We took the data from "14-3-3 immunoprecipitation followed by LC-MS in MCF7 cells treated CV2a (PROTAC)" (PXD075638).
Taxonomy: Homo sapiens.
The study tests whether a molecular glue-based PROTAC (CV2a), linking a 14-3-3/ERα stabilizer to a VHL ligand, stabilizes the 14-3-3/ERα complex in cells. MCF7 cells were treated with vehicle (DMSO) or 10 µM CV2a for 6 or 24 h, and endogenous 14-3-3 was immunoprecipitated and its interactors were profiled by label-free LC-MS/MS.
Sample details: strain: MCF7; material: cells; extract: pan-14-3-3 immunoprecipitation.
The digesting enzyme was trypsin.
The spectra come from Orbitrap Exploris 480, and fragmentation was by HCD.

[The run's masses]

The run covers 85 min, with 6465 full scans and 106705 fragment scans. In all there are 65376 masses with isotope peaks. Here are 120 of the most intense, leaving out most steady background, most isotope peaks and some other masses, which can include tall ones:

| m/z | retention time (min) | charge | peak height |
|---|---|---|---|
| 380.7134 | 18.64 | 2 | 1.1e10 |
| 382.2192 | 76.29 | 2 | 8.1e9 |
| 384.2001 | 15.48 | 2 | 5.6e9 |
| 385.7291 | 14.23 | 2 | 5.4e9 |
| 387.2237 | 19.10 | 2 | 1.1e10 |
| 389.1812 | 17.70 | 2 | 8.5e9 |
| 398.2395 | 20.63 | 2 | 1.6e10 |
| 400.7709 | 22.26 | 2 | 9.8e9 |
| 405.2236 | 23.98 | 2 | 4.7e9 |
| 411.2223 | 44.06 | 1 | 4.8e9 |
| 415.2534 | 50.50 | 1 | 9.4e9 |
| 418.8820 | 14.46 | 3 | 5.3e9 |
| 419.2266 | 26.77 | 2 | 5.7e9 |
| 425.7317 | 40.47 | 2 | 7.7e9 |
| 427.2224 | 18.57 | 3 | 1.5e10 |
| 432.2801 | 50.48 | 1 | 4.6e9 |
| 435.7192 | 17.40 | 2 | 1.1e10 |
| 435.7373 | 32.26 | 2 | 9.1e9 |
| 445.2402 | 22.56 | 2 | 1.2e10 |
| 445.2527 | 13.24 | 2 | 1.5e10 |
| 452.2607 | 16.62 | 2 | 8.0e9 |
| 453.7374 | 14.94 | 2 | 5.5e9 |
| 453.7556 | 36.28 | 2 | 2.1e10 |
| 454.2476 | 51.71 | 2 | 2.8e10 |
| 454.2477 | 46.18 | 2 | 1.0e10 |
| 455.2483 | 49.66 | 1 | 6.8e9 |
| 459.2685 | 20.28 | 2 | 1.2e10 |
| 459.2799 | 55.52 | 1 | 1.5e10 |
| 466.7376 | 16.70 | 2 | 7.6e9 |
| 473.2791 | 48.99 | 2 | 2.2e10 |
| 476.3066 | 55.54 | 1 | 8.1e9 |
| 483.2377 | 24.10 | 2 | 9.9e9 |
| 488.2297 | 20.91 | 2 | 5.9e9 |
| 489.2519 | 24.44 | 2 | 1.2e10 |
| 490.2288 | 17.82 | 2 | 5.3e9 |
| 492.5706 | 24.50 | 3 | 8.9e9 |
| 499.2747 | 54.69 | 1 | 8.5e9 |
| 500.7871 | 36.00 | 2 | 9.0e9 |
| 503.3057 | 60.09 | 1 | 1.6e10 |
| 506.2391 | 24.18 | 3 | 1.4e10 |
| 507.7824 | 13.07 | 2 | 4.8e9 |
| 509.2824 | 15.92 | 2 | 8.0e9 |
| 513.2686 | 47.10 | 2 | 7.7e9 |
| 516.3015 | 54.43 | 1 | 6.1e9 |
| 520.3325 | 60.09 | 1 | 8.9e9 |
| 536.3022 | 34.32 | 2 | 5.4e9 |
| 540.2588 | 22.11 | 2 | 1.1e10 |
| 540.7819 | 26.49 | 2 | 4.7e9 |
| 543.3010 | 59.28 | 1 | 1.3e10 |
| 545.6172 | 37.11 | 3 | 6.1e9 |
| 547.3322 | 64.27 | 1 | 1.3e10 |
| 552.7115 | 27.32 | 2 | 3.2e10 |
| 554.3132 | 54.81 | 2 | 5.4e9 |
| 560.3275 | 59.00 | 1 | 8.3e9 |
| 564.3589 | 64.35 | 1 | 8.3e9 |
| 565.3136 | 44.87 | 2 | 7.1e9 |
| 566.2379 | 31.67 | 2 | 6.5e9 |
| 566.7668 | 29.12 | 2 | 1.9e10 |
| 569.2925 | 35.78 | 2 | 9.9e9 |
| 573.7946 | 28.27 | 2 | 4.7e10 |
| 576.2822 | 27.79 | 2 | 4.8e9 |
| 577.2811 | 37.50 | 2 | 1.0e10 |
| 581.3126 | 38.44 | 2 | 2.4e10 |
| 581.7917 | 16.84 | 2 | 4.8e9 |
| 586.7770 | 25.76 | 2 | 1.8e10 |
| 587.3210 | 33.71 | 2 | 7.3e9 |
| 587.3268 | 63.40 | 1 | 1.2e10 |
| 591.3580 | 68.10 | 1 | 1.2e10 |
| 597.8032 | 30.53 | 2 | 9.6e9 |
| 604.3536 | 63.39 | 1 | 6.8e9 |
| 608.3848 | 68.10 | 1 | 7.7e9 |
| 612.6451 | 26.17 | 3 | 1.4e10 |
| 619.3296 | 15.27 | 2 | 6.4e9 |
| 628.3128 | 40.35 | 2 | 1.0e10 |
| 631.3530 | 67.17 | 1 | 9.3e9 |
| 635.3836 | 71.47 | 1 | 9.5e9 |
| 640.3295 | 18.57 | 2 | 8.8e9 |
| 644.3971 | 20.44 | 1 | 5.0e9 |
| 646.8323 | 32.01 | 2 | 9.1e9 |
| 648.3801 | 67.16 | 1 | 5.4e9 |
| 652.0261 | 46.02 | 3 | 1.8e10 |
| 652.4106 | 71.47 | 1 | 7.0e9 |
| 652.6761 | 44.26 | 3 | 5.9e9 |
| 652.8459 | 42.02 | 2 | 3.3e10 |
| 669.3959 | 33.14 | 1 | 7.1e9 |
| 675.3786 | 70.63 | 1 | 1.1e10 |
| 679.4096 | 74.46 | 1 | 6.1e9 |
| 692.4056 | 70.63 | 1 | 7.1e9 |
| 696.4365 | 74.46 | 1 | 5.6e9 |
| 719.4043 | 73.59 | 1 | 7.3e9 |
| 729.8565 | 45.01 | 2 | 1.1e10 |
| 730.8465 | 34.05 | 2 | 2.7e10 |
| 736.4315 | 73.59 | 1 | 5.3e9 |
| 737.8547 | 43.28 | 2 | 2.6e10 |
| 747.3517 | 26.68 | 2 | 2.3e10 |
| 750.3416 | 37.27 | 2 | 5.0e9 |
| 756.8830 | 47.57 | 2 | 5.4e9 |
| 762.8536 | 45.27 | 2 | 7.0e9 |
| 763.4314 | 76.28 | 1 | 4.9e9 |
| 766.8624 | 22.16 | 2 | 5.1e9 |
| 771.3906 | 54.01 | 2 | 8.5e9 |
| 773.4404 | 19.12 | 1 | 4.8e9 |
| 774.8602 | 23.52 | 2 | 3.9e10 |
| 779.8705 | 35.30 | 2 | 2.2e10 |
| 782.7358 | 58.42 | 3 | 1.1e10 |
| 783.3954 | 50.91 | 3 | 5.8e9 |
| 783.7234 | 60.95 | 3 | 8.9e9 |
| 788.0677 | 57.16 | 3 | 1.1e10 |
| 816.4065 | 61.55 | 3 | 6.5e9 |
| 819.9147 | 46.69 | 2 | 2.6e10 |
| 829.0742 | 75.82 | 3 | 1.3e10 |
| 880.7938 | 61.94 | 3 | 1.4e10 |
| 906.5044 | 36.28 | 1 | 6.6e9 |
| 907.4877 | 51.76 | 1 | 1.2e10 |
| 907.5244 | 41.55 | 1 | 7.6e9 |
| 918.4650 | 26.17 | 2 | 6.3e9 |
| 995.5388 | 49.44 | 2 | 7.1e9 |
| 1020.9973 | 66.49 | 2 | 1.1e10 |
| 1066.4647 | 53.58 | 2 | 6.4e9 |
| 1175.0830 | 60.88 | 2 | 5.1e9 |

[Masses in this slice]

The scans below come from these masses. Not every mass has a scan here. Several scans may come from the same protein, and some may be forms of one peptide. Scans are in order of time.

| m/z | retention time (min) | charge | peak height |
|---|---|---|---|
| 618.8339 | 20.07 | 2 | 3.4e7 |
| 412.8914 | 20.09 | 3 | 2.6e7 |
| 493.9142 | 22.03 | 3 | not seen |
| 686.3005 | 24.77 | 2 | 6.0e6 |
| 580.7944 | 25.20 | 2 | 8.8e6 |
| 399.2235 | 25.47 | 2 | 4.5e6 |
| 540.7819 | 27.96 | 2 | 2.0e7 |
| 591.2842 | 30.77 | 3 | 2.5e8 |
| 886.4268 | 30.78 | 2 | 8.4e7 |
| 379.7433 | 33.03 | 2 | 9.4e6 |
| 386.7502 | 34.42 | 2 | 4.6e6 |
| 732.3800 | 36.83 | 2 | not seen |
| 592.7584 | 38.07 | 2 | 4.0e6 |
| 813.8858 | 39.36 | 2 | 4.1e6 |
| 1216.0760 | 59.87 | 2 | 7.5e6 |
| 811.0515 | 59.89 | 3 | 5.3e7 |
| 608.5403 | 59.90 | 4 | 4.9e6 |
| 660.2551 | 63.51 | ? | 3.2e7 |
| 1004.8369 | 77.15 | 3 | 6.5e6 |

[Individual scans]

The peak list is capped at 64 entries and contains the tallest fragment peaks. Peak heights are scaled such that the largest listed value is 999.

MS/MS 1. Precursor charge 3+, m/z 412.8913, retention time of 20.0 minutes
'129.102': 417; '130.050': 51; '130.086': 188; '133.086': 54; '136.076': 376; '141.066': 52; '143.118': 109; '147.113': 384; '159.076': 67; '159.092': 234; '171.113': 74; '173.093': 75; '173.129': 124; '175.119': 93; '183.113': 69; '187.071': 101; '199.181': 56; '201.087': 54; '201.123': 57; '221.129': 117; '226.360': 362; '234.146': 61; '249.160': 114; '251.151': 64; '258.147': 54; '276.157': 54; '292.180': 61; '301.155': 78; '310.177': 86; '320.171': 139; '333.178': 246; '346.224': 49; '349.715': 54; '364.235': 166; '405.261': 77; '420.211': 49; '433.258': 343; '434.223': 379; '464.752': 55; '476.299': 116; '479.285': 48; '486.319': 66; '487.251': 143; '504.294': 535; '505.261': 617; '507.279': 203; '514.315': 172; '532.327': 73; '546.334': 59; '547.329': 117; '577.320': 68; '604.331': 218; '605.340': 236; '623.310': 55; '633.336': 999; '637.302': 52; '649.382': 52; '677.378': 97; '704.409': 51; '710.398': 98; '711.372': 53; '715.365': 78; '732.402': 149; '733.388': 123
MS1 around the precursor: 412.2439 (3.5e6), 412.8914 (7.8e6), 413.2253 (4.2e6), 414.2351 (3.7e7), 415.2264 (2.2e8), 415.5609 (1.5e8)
Marked peaks:
mz,ion
147.113,y1 +K
276.157,y2 +E
333.178,y3 +G
434.223,y4 +T
505.261,y5 +A
604.331,y6 +V
320.171,b2 +RY
433.258,b3 +L
504.294,b4 +A
633.336,b5 +E
732.402,b6 +V
129.102,y1-18
130.086,y1-17
258.147,y2-18
487.251,y5-18
292.180,a2
405.261,a3
476.299,a4
605.340,a5
704.409,a6
141.066,int. TG-18
143.118,int. VA-28
159.076,int. TG
171.113,int. VA
173.093,int. AT
187.071,int. GE
201.087,int. AE
136.076,Imm-Y
Peptide: RYLAEVATGEK (0.99)
From: 14-3-3 protein gamma (YWHAG, P61981)

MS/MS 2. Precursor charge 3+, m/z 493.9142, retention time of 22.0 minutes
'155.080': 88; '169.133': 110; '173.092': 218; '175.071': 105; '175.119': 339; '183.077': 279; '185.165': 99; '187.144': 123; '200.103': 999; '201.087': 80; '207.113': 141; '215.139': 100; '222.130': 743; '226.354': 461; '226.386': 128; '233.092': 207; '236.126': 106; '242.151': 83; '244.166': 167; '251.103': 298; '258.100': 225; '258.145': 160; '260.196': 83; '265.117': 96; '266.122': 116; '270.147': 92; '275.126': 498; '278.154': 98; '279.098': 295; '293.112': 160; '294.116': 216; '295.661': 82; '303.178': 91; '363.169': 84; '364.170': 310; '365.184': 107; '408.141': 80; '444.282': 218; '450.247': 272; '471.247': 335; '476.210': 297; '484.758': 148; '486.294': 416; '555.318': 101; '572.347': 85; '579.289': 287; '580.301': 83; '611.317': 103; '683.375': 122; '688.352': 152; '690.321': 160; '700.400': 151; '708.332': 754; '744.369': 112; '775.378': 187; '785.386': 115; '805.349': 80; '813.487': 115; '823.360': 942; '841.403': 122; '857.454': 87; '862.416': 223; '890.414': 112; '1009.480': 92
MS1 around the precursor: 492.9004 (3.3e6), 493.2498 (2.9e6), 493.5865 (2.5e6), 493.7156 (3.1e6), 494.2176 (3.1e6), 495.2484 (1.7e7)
Marked peaks:
mz,ion
486.294,y4
688.352,y6 +SD
775.378,y7 +S
862.416,y8 +S
1009.480,y9 +F
275.126,b2 +HH
471.247,b4 +PV
236.126,b4^2
258.145,y2-18
Peptide: HHPVFSSSDPLEK (0.99)
From: Inactive tyrosine-protein kinase PRAG1 (PRAG1, Q86YV5)

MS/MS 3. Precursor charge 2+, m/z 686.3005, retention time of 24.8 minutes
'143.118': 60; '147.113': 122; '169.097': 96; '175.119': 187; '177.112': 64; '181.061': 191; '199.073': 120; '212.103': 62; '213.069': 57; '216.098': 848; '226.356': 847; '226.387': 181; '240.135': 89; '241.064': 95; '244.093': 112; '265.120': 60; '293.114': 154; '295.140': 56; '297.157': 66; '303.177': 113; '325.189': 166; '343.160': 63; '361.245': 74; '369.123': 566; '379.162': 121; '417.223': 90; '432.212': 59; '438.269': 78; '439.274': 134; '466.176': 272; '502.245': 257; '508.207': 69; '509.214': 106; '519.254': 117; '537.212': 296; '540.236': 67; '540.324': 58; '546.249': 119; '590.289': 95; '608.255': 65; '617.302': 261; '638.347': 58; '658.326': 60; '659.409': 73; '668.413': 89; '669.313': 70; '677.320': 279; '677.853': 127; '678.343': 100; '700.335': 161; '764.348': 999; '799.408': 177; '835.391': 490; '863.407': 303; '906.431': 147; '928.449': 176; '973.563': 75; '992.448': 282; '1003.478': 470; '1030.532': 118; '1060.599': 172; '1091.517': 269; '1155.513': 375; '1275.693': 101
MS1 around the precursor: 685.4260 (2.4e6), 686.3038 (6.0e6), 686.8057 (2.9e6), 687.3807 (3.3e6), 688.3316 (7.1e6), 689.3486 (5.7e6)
Marked peaks:
mz,ion
175.119,y1 +R
303.177,y2 +Q
519.254,y4 +SE
590.289,y5 +A
677.320,y6 +S
764.348,y7 +S
835.391,y8 +A
906.431,y9 +A
1003.478,y10 +P
502.245,y10^2
241.064,b2 +C[Pyro-carbamidomethyl]P
369.123,b3 +Q
466.176,b4 +P
537.212,b5 +A
608.255,b6 +A
213.069,a2
509.214,a5
240.135,int. PAA
297.157,int. QPA
Peptide: C[Pyro-carbamidomethyl]PQPAASSASEQR (0.75); else something unlisted (0.25)
From: Inactive tyrosine-protein kinase PRAG1 (PRAG1, Q86YV5), if the peptide is right

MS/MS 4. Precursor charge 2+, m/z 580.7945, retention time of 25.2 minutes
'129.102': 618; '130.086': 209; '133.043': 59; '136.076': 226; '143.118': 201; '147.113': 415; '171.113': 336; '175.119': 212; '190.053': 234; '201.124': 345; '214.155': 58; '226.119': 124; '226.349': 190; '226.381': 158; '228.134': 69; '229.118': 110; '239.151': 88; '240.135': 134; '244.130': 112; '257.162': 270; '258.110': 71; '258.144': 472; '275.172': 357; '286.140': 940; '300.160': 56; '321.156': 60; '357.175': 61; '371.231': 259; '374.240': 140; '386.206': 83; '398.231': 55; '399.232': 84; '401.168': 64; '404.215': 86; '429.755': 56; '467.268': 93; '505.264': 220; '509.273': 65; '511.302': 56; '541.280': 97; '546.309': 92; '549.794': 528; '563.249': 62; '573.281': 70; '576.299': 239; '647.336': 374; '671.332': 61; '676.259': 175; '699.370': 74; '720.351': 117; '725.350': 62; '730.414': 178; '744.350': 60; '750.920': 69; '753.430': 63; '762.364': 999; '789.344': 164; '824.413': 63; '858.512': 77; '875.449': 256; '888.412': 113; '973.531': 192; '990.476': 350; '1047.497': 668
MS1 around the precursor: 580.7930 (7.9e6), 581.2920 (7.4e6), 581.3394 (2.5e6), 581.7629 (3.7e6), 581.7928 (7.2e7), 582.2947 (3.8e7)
Marked peaks:
mz,ion
147.113,y1 +K
275.172,y2 +Q
404.215,y3 +E
505.264,y4 +T
576.299,y5 +A
647.336,y6 +A
762.364,y7 +D
875.449,y8 +I
990.476,y9 +D
1047.497,y10 +G
171.113,b2 +LG
286.140,b3 +D
129.102,y1-18
130.086,y1-17
257.162,y2-18
386.206,y3-18
744.350,y7-18
143.118,a2
258.144,a3
201.124,int. DI-28
226.119,int. AAT-18
229.118,int. DI
244.130,int. AAT
258.110,int. EQ
401.168,int. GDID
Peptide: LGDIDAATEQK (0.99)
From: Oxysterol-binding protein-related protein 10 (OSBPL10, Q9BXB5)

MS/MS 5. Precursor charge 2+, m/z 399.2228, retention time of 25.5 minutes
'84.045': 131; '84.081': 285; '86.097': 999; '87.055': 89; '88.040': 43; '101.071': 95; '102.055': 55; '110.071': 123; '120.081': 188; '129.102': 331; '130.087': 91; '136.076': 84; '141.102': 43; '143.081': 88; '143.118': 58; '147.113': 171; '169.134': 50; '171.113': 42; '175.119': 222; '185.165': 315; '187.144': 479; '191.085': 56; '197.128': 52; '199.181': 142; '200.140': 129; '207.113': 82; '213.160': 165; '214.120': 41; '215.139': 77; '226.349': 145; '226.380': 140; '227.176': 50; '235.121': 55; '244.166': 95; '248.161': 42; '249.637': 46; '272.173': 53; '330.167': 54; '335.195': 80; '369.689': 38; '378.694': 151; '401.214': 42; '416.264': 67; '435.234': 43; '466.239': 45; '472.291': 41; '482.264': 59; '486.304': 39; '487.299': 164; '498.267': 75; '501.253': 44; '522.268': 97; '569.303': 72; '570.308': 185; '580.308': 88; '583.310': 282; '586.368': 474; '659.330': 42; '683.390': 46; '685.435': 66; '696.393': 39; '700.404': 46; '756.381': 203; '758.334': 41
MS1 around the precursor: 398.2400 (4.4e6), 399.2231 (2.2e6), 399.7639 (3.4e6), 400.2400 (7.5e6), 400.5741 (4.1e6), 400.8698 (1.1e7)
Marked peaks:
mz,ion
147.113,y1 +K
248.161,y2 +T
335.195,y3 +S
482.264,y4 +F
583.310,y5 +T
696.393,y6 +L
215.139,b2 +TL
129.102,y1-18
130.087,y1-17
197.128,b2-18
187.144,a2
84.081,Imm-K-17
86.097,Imm-L/I
120.081,Imm-F
Peptide: TLTFSTK (0.98)
From: B box and SPRY domain-containing protein (BSPRY, Q5W0U4)

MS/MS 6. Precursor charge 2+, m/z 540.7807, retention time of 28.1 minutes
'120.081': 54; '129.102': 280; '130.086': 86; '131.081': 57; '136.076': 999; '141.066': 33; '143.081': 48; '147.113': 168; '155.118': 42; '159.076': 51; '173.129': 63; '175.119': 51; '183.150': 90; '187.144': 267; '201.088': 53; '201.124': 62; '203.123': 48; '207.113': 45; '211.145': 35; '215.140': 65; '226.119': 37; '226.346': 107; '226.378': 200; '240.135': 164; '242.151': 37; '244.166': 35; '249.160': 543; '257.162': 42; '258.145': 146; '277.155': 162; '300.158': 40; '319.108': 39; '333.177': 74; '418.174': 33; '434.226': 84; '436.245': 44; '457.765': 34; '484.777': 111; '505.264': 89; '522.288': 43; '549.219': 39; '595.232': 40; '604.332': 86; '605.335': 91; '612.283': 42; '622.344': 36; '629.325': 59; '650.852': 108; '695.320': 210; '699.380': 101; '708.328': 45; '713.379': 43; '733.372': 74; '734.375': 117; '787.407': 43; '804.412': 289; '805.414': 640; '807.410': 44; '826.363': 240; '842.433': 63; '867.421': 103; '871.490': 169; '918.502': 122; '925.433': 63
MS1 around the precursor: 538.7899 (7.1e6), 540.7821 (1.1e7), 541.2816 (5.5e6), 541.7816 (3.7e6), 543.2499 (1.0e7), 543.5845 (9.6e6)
Against scan 1, this peptide measures about 156.11 Da lighter. Shared peaks include scan 1's y1, y3, y4, y5 and y6. Moved by the same mass: scan 1's b3 to 277.155 (b2 here).
Marked peaks:
mz,ion
147.113,y1 +K
333.177,y3 +GE
434.226,y4 +T
505.264,y5 +A
604.332,y6 +V
733.372,y7 +E
804.412,y8 +A
277.155,b2 +YL
805.414,b8
129.102,y1-18
130.086,y1-17
258.145,y2-18
629.325,b6-18
787.407,b8-18
249.160,a2
131.081,int. TG-28
141.066,int. TG-18
159.076,int. TG
201.088,int. AE
300.158,int. AEV
136.076,Imm-Y
Peptide: YLAEVATGEK (0.99)
From: 14-3-3 protein gamma (YWHAG, P61981)

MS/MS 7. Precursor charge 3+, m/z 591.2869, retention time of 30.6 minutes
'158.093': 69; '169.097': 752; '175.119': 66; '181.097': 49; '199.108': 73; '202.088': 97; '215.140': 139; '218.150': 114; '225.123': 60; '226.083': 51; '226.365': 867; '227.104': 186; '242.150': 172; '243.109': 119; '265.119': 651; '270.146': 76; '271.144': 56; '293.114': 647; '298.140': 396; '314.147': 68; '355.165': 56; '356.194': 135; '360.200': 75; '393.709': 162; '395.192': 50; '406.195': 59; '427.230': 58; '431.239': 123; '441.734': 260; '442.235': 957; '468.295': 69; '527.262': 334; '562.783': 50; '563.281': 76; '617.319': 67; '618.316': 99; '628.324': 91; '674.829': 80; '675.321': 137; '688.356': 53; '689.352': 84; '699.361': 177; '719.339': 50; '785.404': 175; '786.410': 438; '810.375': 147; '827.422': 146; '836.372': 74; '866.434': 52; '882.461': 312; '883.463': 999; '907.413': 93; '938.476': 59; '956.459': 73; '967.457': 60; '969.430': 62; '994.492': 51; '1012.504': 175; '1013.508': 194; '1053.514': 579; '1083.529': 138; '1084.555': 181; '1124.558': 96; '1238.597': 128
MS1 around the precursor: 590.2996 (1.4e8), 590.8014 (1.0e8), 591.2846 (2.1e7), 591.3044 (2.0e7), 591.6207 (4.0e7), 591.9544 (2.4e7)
Marked peaks:
mz,ion
218.150,y2 +AK
468.295,y4 +HL
628.324,y5 +C[Carbamidomethyl]
699.361,y6 +A
827.422,y7 +Q
956.459,y8 +E
1053.514,y9 +P
527.262,y9^2
1124.558,y10 +A
562.783,y10^2
1238.597,y11 +N
293.114,b2 +YE
406.195,b3 +I
719.339,b6 +QNA
674.829,y12-18^2
675.321,y12-17^2
265.119,a2
298.140,int. APE
314.147,int. QNA
356.194,int. IQN
427.230,int. IQNA
Peptide: YEIQNAPEQAC[Carbamidomethyl]HLAK (0.99)
From: 14-3-3 protein gamma (YWHAG, P61981)

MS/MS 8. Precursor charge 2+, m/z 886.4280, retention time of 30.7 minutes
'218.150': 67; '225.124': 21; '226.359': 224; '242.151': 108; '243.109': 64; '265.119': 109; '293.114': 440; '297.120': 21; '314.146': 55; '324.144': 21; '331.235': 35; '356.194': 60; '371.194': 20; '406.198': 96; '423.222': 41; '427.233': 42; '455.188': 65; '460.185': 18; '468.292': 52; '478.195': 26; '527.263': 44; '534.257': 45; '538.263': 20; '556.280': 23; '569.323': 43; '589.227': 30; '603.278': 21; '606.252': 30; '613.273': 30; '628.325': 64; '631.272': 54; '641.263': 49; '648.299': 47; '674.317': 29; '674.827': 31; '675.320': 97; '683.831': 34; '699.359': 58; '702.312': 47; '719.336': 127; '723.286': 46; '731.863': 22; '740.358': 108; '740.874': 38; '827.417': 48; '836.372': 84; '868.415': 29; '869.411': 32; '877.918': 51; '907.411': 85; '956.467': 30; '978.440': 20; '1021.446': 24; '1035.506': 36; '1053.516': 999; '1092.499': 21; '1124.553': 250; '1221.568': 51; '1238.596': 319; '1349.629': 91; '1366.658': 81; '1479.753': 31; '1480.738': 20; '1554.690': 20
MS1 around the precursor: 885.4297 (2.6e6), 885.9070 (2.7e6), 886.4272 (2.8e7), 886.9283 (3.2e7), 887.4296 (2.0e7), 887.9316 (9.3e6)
The same neutral mass as scan 7, in a different charge state and at about the same time. The peaks in common include that scan's y5, y6, y7, y8, y9, y9^2, y10 and y11.
Marked peaks:
mz,ion
218.150,y2 +AK
331.235,y3 +L
468.292,y4 +H
628.325,y5 +C[Carbamidomethyl]
699.359,y6 +A
827.417,y7 +Q
956.467,y8 +E
1053.516,y9 +P
527.263,y9^2
1124.553,y10 +A
1238.596,y11 +N
1366.658,y12 +Q
683.831,y12^2
1479.753,y13 +I
293.114,b2 +YE
406.198,b3 +I
534.257,b4 +Q
648.299,b5 +N
719.336,b6 +A
1554.690,b13
1035.506,y9-18
1221.568,y11-17
1349.629,y12-17
674.827,y12-18^2
675.320,y12-17^2
731.863,y13-17^2
631.272,b5-17
702.312,b6-17
265.119,a2
877.918,p-17^2
242.151,int. IQ
243.109,int. QN
314.146,int. QNA
356.194,int. IQN
371.194,int. EIQ
427.233,int. IQNA
723.286,int. PEQAC[Carbamidomethyl]H
Peptide: YEIQNAPEQAC[Carbamidomethyl]HLAK (0.99)
From: 14-3-3 protein gamma (YWHAG, P61981)

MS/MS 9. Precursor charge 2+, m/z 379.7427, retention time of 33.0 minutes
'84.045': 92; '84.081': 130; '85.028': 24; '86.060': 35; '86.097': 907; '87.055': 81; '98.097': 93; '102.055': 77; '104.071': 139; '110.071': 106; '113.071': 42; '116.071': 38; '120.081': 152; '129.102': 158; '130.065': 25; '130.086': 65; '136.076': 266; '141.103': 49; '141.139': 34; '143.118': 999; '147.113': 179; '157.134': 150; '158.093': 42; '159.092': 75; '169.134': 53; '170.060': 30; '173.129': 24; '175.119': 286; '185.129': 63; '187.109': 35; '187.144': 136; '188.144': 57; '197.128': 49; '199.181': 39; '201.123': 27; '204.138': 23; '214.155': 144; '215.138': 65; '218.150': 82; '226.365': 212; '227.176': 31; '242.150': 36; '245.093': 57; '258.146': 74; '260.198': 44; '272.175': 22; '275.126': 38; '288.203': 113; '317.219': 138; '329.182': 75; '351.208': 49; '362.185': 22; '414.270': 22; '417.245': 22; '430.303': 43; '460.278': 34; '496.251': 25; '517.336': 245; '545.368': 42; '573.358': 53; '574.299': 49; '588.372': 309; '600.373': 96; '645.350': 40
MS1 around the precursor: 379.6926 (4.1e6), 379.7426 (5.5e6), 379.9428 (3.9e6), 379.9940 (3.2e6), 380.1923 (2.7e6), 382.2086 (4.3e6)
Marked peaks:
mz,ion
147.113,y1 +K
218.150,y2 +A
317.219,y3 +V
430.303,y4 +L
517.336,y5 +S
588.372,y6 +A
242.150,b3 +GIA
329.182,b4 +S
129.102,y1-18
130.086,y1-17
201.123,y2-17
143.118,a2
214.155,a3
157.134,int. IA-28
185.129,int. IA
84.081,Imm-K-17
86.097,Imm-L/I
Peptide: GIASLVAK (0.99)
From: Tudor domain-containing protein 5 (TDRD5, Q8NAT2)

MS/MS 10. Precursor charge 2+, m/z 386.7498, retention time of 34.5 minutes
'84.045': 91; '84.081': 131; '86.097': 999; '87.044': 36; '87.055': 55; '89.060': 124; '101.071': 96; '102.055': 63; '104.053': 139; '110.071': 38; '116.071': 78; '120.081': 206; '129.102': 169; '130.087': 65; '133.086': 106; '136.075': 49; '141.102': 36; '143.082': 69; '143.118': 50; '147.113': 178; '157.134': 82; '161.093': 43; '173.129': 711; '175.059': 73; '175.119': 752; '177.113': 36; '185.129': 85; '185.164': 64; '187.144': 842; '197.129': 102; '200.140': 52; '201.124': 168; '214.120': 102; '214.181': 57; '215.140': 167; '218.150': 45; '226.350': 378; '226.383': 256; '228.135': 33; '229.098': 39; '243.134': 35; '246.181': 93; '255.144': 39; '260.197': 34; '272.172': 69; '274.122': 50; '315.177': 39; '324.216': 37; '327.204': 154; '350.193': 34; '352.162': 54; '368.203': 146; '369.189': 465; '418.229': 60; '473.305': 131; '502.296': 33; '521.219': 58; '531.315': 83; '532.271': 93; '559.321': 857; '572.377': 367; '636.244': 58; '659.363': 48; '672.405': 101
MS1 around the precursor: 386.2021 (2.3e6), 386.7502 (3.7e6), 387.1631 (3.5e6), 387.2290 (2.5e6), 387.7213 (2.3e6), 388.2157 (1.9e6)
Marked peaks:
mz,ion
147.113,y1 +K
246.181,y2 +V
473.305,y4 +NI
572.377,y5 +V
201.124,b2 +SL
129.102,y1-18
130.087,y1-17
173.129,a2
327.204,int. LVN
84.081,Imm-K-17
86.097,Imm-L/I
87.055,Imm-N
Peptide: SLVNIVK (0.95)
From: FAST kinase domain-containing protein 5, mitochondrial (FASTKD5, Q7L8L6)

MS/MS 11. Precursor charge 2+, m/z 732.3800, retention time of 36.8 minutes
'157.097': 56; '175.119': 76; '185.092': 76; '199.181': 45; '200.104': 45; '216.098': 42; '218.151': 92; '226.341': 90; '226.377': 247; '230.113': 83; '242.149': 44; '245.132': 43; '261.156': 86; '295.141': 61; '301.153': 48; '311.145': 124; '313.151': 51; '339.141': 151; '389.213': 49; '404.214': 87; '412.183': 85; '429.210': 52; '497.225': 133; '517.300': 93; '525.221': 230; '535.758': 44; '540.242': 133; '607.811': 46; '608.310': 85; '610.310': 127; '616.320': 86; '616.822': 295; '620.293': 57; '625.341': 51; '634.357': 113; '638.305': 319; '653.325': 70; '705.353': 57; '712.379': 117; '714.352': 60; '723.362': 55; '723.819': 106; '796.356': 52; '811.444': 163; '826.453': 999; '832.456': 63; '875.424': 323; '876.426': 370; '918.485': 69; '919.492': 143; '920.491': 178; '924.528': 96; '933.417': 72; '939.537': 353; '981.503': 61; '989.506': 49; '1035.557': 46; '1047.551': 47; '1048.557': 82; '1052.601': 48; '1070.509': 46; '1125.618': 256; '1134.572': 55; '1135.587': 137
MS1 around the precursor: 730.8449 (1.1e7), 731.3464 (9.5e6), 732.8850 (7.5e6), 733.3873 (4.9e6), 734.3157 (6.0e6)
Marked peaks:
mz,ion
175.119,y1 +R
826.453,y9
939.537,y10 +L
1125.618,y11 +W
339.141,b4
525.221,b5 +W
638.305,b6 +L
712.379,y8-17
620.293,b6-18
311.145,a4
497.225,a5
610.310,a6
200.104,int. AAG
242.149,int. AGL
Peptide: GSGHWLPAAGLAGNR (0.90)
From: Inactive tyrosine-protein kinase PRAG1 (PRAG1, Q86YV5)

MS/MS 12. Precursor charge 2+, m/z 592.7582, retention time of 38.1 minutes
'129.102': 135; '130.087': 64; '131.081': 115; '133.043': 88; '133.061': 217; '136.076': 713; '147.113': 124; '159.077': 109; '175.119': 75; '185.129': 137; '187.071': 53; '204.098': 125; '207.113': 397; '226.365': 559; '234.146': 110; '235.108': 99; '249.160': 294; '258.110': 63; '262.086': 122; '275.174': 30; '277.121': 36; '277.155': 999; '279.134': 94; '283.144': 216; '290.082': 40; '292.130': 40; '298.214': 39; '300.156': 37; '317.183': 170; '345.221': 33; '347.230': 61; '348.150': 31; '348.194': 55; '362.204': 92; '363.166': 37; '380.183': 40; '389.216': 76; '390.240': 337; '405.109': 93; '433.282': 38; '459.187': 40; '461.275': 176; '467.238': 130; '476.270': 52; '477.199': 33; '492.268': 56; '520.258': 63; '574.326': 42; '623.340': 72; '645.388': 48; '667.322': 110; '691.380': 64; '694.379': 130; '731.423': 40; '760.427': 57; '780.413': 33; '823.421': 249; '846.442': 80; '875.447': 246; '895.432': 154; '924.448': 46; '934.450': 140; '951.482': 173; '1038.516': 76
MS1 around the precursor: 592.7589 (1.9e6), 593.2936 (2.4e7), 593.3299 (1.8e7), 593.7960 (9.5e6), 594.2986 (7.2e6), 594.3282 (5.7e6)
Marked peaks:
mz,ion
147.113,y1 +K
275.174,y2 +Q
389.216,y4 +GG
520.258,y5 +M
667.322,y6 +F
780.413,y7 +L
895.432,y8 +D
290.082,b2 +C[Carbamidomethyl]E
405.109,b3 +D
129.102,y1-18
130.087,y1-17
133.043,a1
262.086,a2
Peptide: C[Carbamidomethyl]EDLFMGGQK (0.90)
From: Inactive tyrosine-protein kinase PRAG1 (PRAG1, Q86YV5)

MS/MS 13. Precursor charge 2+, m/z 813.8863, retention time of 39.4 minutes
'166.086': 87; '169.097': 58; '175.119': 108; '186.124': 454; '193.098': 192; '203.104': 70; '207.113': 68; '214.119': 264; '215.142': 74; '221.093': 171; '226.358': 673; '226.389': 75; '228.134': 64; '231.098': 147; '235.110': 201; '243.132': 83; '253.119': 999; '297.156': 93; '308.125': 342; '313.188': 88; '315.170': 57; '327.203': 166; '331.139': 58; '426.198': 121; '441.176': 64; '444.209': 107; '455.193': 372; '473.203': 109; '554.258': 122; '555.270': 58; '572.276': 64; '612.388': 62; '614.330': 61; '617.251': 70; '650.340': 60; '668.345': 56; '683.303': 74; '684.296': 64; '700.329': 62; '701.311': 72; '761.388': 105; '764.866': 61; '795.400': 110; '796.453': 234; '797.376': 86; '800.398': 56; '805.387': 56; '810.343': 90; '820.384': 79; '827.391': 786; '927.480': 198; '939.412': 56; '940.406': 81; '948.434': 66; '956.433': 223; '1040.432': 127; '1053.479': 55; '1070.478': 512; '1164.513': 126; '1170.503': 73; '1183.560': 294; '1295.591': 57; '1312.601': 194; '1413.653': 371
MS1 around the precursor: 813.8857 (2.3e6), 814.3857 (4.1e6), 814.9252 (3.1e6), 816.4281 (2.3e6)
Marked peaks:
mz,ion
175.119,y1 +R
617.251,y5
827.391,y7 +PL
956.433,y8 +E
1070.478,y9 +N
1183.560,y10 +L
1312.601,y11 +E
1413.653,y12 +T
214.119,b2 +NV
315.170,b3 +T
444.209,b4 +E
939.412,y8-17
297.156,b3-18
426.198,b4-18
186.124,a2
Peptide: NVTELNEPLSN[Ammonia-loss]EER (0.70); else something unlisted (0.30)
From: 14-3-3 protein gamma (YWHAG, P61981), if the peptide is right

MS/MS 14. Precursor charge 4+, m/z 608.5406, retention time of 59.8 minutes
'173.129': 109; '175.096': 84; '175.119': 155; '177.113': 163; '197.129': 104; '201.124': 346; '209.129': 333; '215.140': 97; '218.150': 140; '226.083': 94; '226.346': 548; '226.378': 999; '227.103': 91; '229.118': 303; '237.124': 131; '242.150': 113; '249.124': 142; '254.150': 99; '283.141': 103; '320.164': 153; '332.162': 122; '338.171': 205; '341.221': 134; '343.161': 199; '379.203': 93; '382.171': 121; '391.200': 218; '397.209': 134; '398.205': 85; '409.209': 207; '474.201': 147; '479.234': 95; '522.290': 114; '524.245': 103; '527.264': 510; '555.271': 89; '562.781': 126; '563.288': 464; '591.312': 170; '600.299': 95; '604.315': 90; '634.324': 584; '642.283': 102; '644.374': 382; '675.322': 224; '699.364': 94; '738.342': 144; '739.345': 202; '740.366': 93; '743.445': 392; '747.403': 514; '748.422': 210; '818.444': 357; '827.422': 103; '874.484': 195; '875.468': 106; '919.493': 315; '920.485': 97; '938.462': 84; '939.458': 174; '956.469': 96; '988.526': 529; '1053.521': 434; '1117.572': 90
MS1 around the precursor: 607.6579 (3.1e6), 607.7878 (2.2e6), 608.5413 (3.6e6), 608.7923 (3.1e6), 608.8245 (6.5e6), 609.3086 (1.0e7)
Relative to scan 8, the neutral mass is about 659.29 Da heavier. Shared peaks include that scan's y2, y6, y7, y8, y9 and y9^2.
Marked peaks:
mz,ion
218.150,y2 +AK
699.364,y6
827.422,y7 +Q
956.469,y8 +E
1053.521,y9 +P
527.264,y9^2
562.781,y10^2 +A
201.124,y2-17
938.462,y8-18
675.322,y12-17^2
332.162,b3-18
479.234,b4-18
Peptide: YSVFYYEIQNAPEQAC[Carbamidomethyl]HLAK (0.90)
From: 14-3-3 protein gamma (YWHAG, P61981)

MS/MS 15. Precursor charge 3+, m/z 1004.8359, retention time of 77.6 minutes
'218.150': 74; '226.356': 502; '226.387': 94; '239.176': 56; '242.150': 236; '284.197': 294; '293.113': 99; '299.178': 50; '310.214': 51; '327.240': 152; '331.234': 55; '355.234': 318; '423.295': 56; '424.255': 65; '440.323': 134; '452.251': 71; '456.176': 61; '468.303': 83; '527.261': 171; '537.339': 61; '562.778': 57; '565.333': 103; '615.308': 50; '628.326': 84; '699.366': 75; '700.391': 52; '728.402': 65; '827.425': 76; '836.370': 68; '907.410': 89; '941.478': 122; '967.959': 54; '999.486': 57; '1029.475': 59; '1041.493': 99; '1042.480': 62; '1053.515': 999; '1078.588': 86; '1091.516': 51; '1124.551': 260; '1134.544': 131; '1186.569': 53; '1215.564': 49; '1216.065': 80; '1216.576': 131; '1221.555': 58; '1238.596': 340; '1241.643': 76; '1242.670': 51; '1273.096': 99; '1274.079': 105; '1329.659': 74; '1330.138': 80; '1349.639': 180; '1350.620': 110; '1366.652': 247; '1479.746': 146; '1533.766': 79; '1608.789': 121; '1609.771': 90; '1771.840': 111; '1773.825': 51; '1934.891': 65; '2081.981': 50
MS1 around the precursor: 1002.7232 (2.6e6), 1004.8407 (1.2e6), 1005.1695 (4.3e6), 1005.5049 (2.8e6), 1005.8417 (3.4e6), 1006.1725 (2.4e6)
Relative to scan 14, the neutral mass is about 581.35 Da heavier. The peaks in common include that scan's y2, y6, y7, y9, y9^2 and y10^2.
Marked peaks:
mz,ion
218.150,y2 +AK
331.234,y3 +L
628.326,y5 +C[Carbamidomethyl]H
699.366,y6 +A
827.425,y7 +Q
1053.515,y9 +PE
527.261,y9^2
1124.551,y10 +A
562.778,y10^2
1238.596,y11 +N
1366.652,y12 +Q
1479.746,y13 +I
1608.789,y14 +E
1771.840,y15 +Y
1934.891,y16 +Y
967.959,y16^2
2081.981,y17 +F
1041.493,y17^2
1134.544,y19^2 +SV
1216.065,y20^2 +Y
1273.096,y21^2 +N
284.197,b3 +LGL
355.234,b4 +A
1078.588,b10
1533.766,b13 +YYE
1349.639,y12-17
565.333,b6-17
728.402,b7-17
327.240,a4
242.150,int. IQ
293.113,int. YE
456.176,int. YYE
1216.576,y20^2 M+1
Peptide: LGLALNYSVFYYEIQNAPEQAC[Carbamidomethyl]HLAK (0.99)
From: 14-3-3 protein gamma (YWHAG, P61981)

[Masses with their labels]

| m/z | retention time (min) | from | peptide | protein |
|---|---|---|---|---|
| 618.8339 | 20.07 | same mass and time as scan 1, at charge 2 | RYLAEVATGEK | YWHAG |
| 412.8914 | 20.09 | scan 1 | RYLAEVATGEK | YWHAG |
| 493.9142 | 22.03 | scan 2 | HHPVFSSSDPLEK | PRAG1 |
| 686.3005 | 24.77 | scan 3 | C[Pyro-carbamidomethyl]PQPAASSASEQR (uncertain) | PRAG1, if the peptide is right |
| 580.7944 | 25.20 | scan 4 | LGDIDAATEQK | OSBPL10 |
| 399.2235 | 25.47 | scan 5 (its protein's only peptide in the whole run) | TLTFSTK | BSPRY (rests on one peptide) |
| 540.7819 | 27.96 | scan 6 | YLAEVATGEK | YWHAG |
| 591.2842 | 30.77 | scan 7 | YEIQNAPEQAC[Carbamidomethyl]HLAK | YWHAG |
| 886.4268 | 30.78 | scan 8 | YEIQNAPEQAC[Carbamidomethyl]HLAK | YWHAG |
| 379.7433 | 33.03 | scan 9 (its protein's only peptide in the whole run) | GIASLVAK | TDRD5 (rests on one peptide) |
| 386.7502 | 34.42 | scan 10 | SLVNIVK | FASTKD5 |
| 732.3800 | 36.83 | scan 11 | GSGHWLPAAGLAGNR | PRAG1 |
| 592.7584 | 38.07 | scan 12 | C[Carbamidomethyl]EDLFMGGQK | PRAG1 |
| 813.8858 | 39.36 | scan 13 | NVTELNEPLSN[Ammonia-loss]EER (uncertain) | YWHAG, if the peptide is right |
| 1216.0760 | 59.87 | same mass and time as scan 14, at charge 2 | YSVFYYEIQNAPEQAC[Carbamidomethyl]HLAK | YWHAG |
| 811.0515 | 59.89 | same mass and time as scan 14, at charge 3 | YSVFYYEIQNAPEQAC[Carbamidomethyl]HLAK | YWHAG |
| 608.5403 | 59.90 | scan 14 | YSVFYYEIQNAPEQAC[Carbamidomethyl]HLAK | YWHAG |
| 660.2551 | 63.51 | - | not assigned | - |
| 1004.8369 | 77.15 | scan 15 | LGLALNYSVFYYEIQNAPEQAC[Carbamidomethyl]HLAK | YWHAG |

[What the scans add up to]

- Scans 1, 6, 7, 8, 14 and 15: 5 peptides of 14-3-3 protein gamma (YWHAG, P61981). These scans cover residues 132-142 and 173-198 of its 247 residues. Scan 13 may belong here too.
- Scans 2, 11 and 12: 3 peptides of Inactive tyrosine-protein kinase PRAG1 (PRAG1, Q86YV5). These scans cover residues 872-884, 888-902 and 970-979 of its 1406 residues. Scan 3 may belong here too.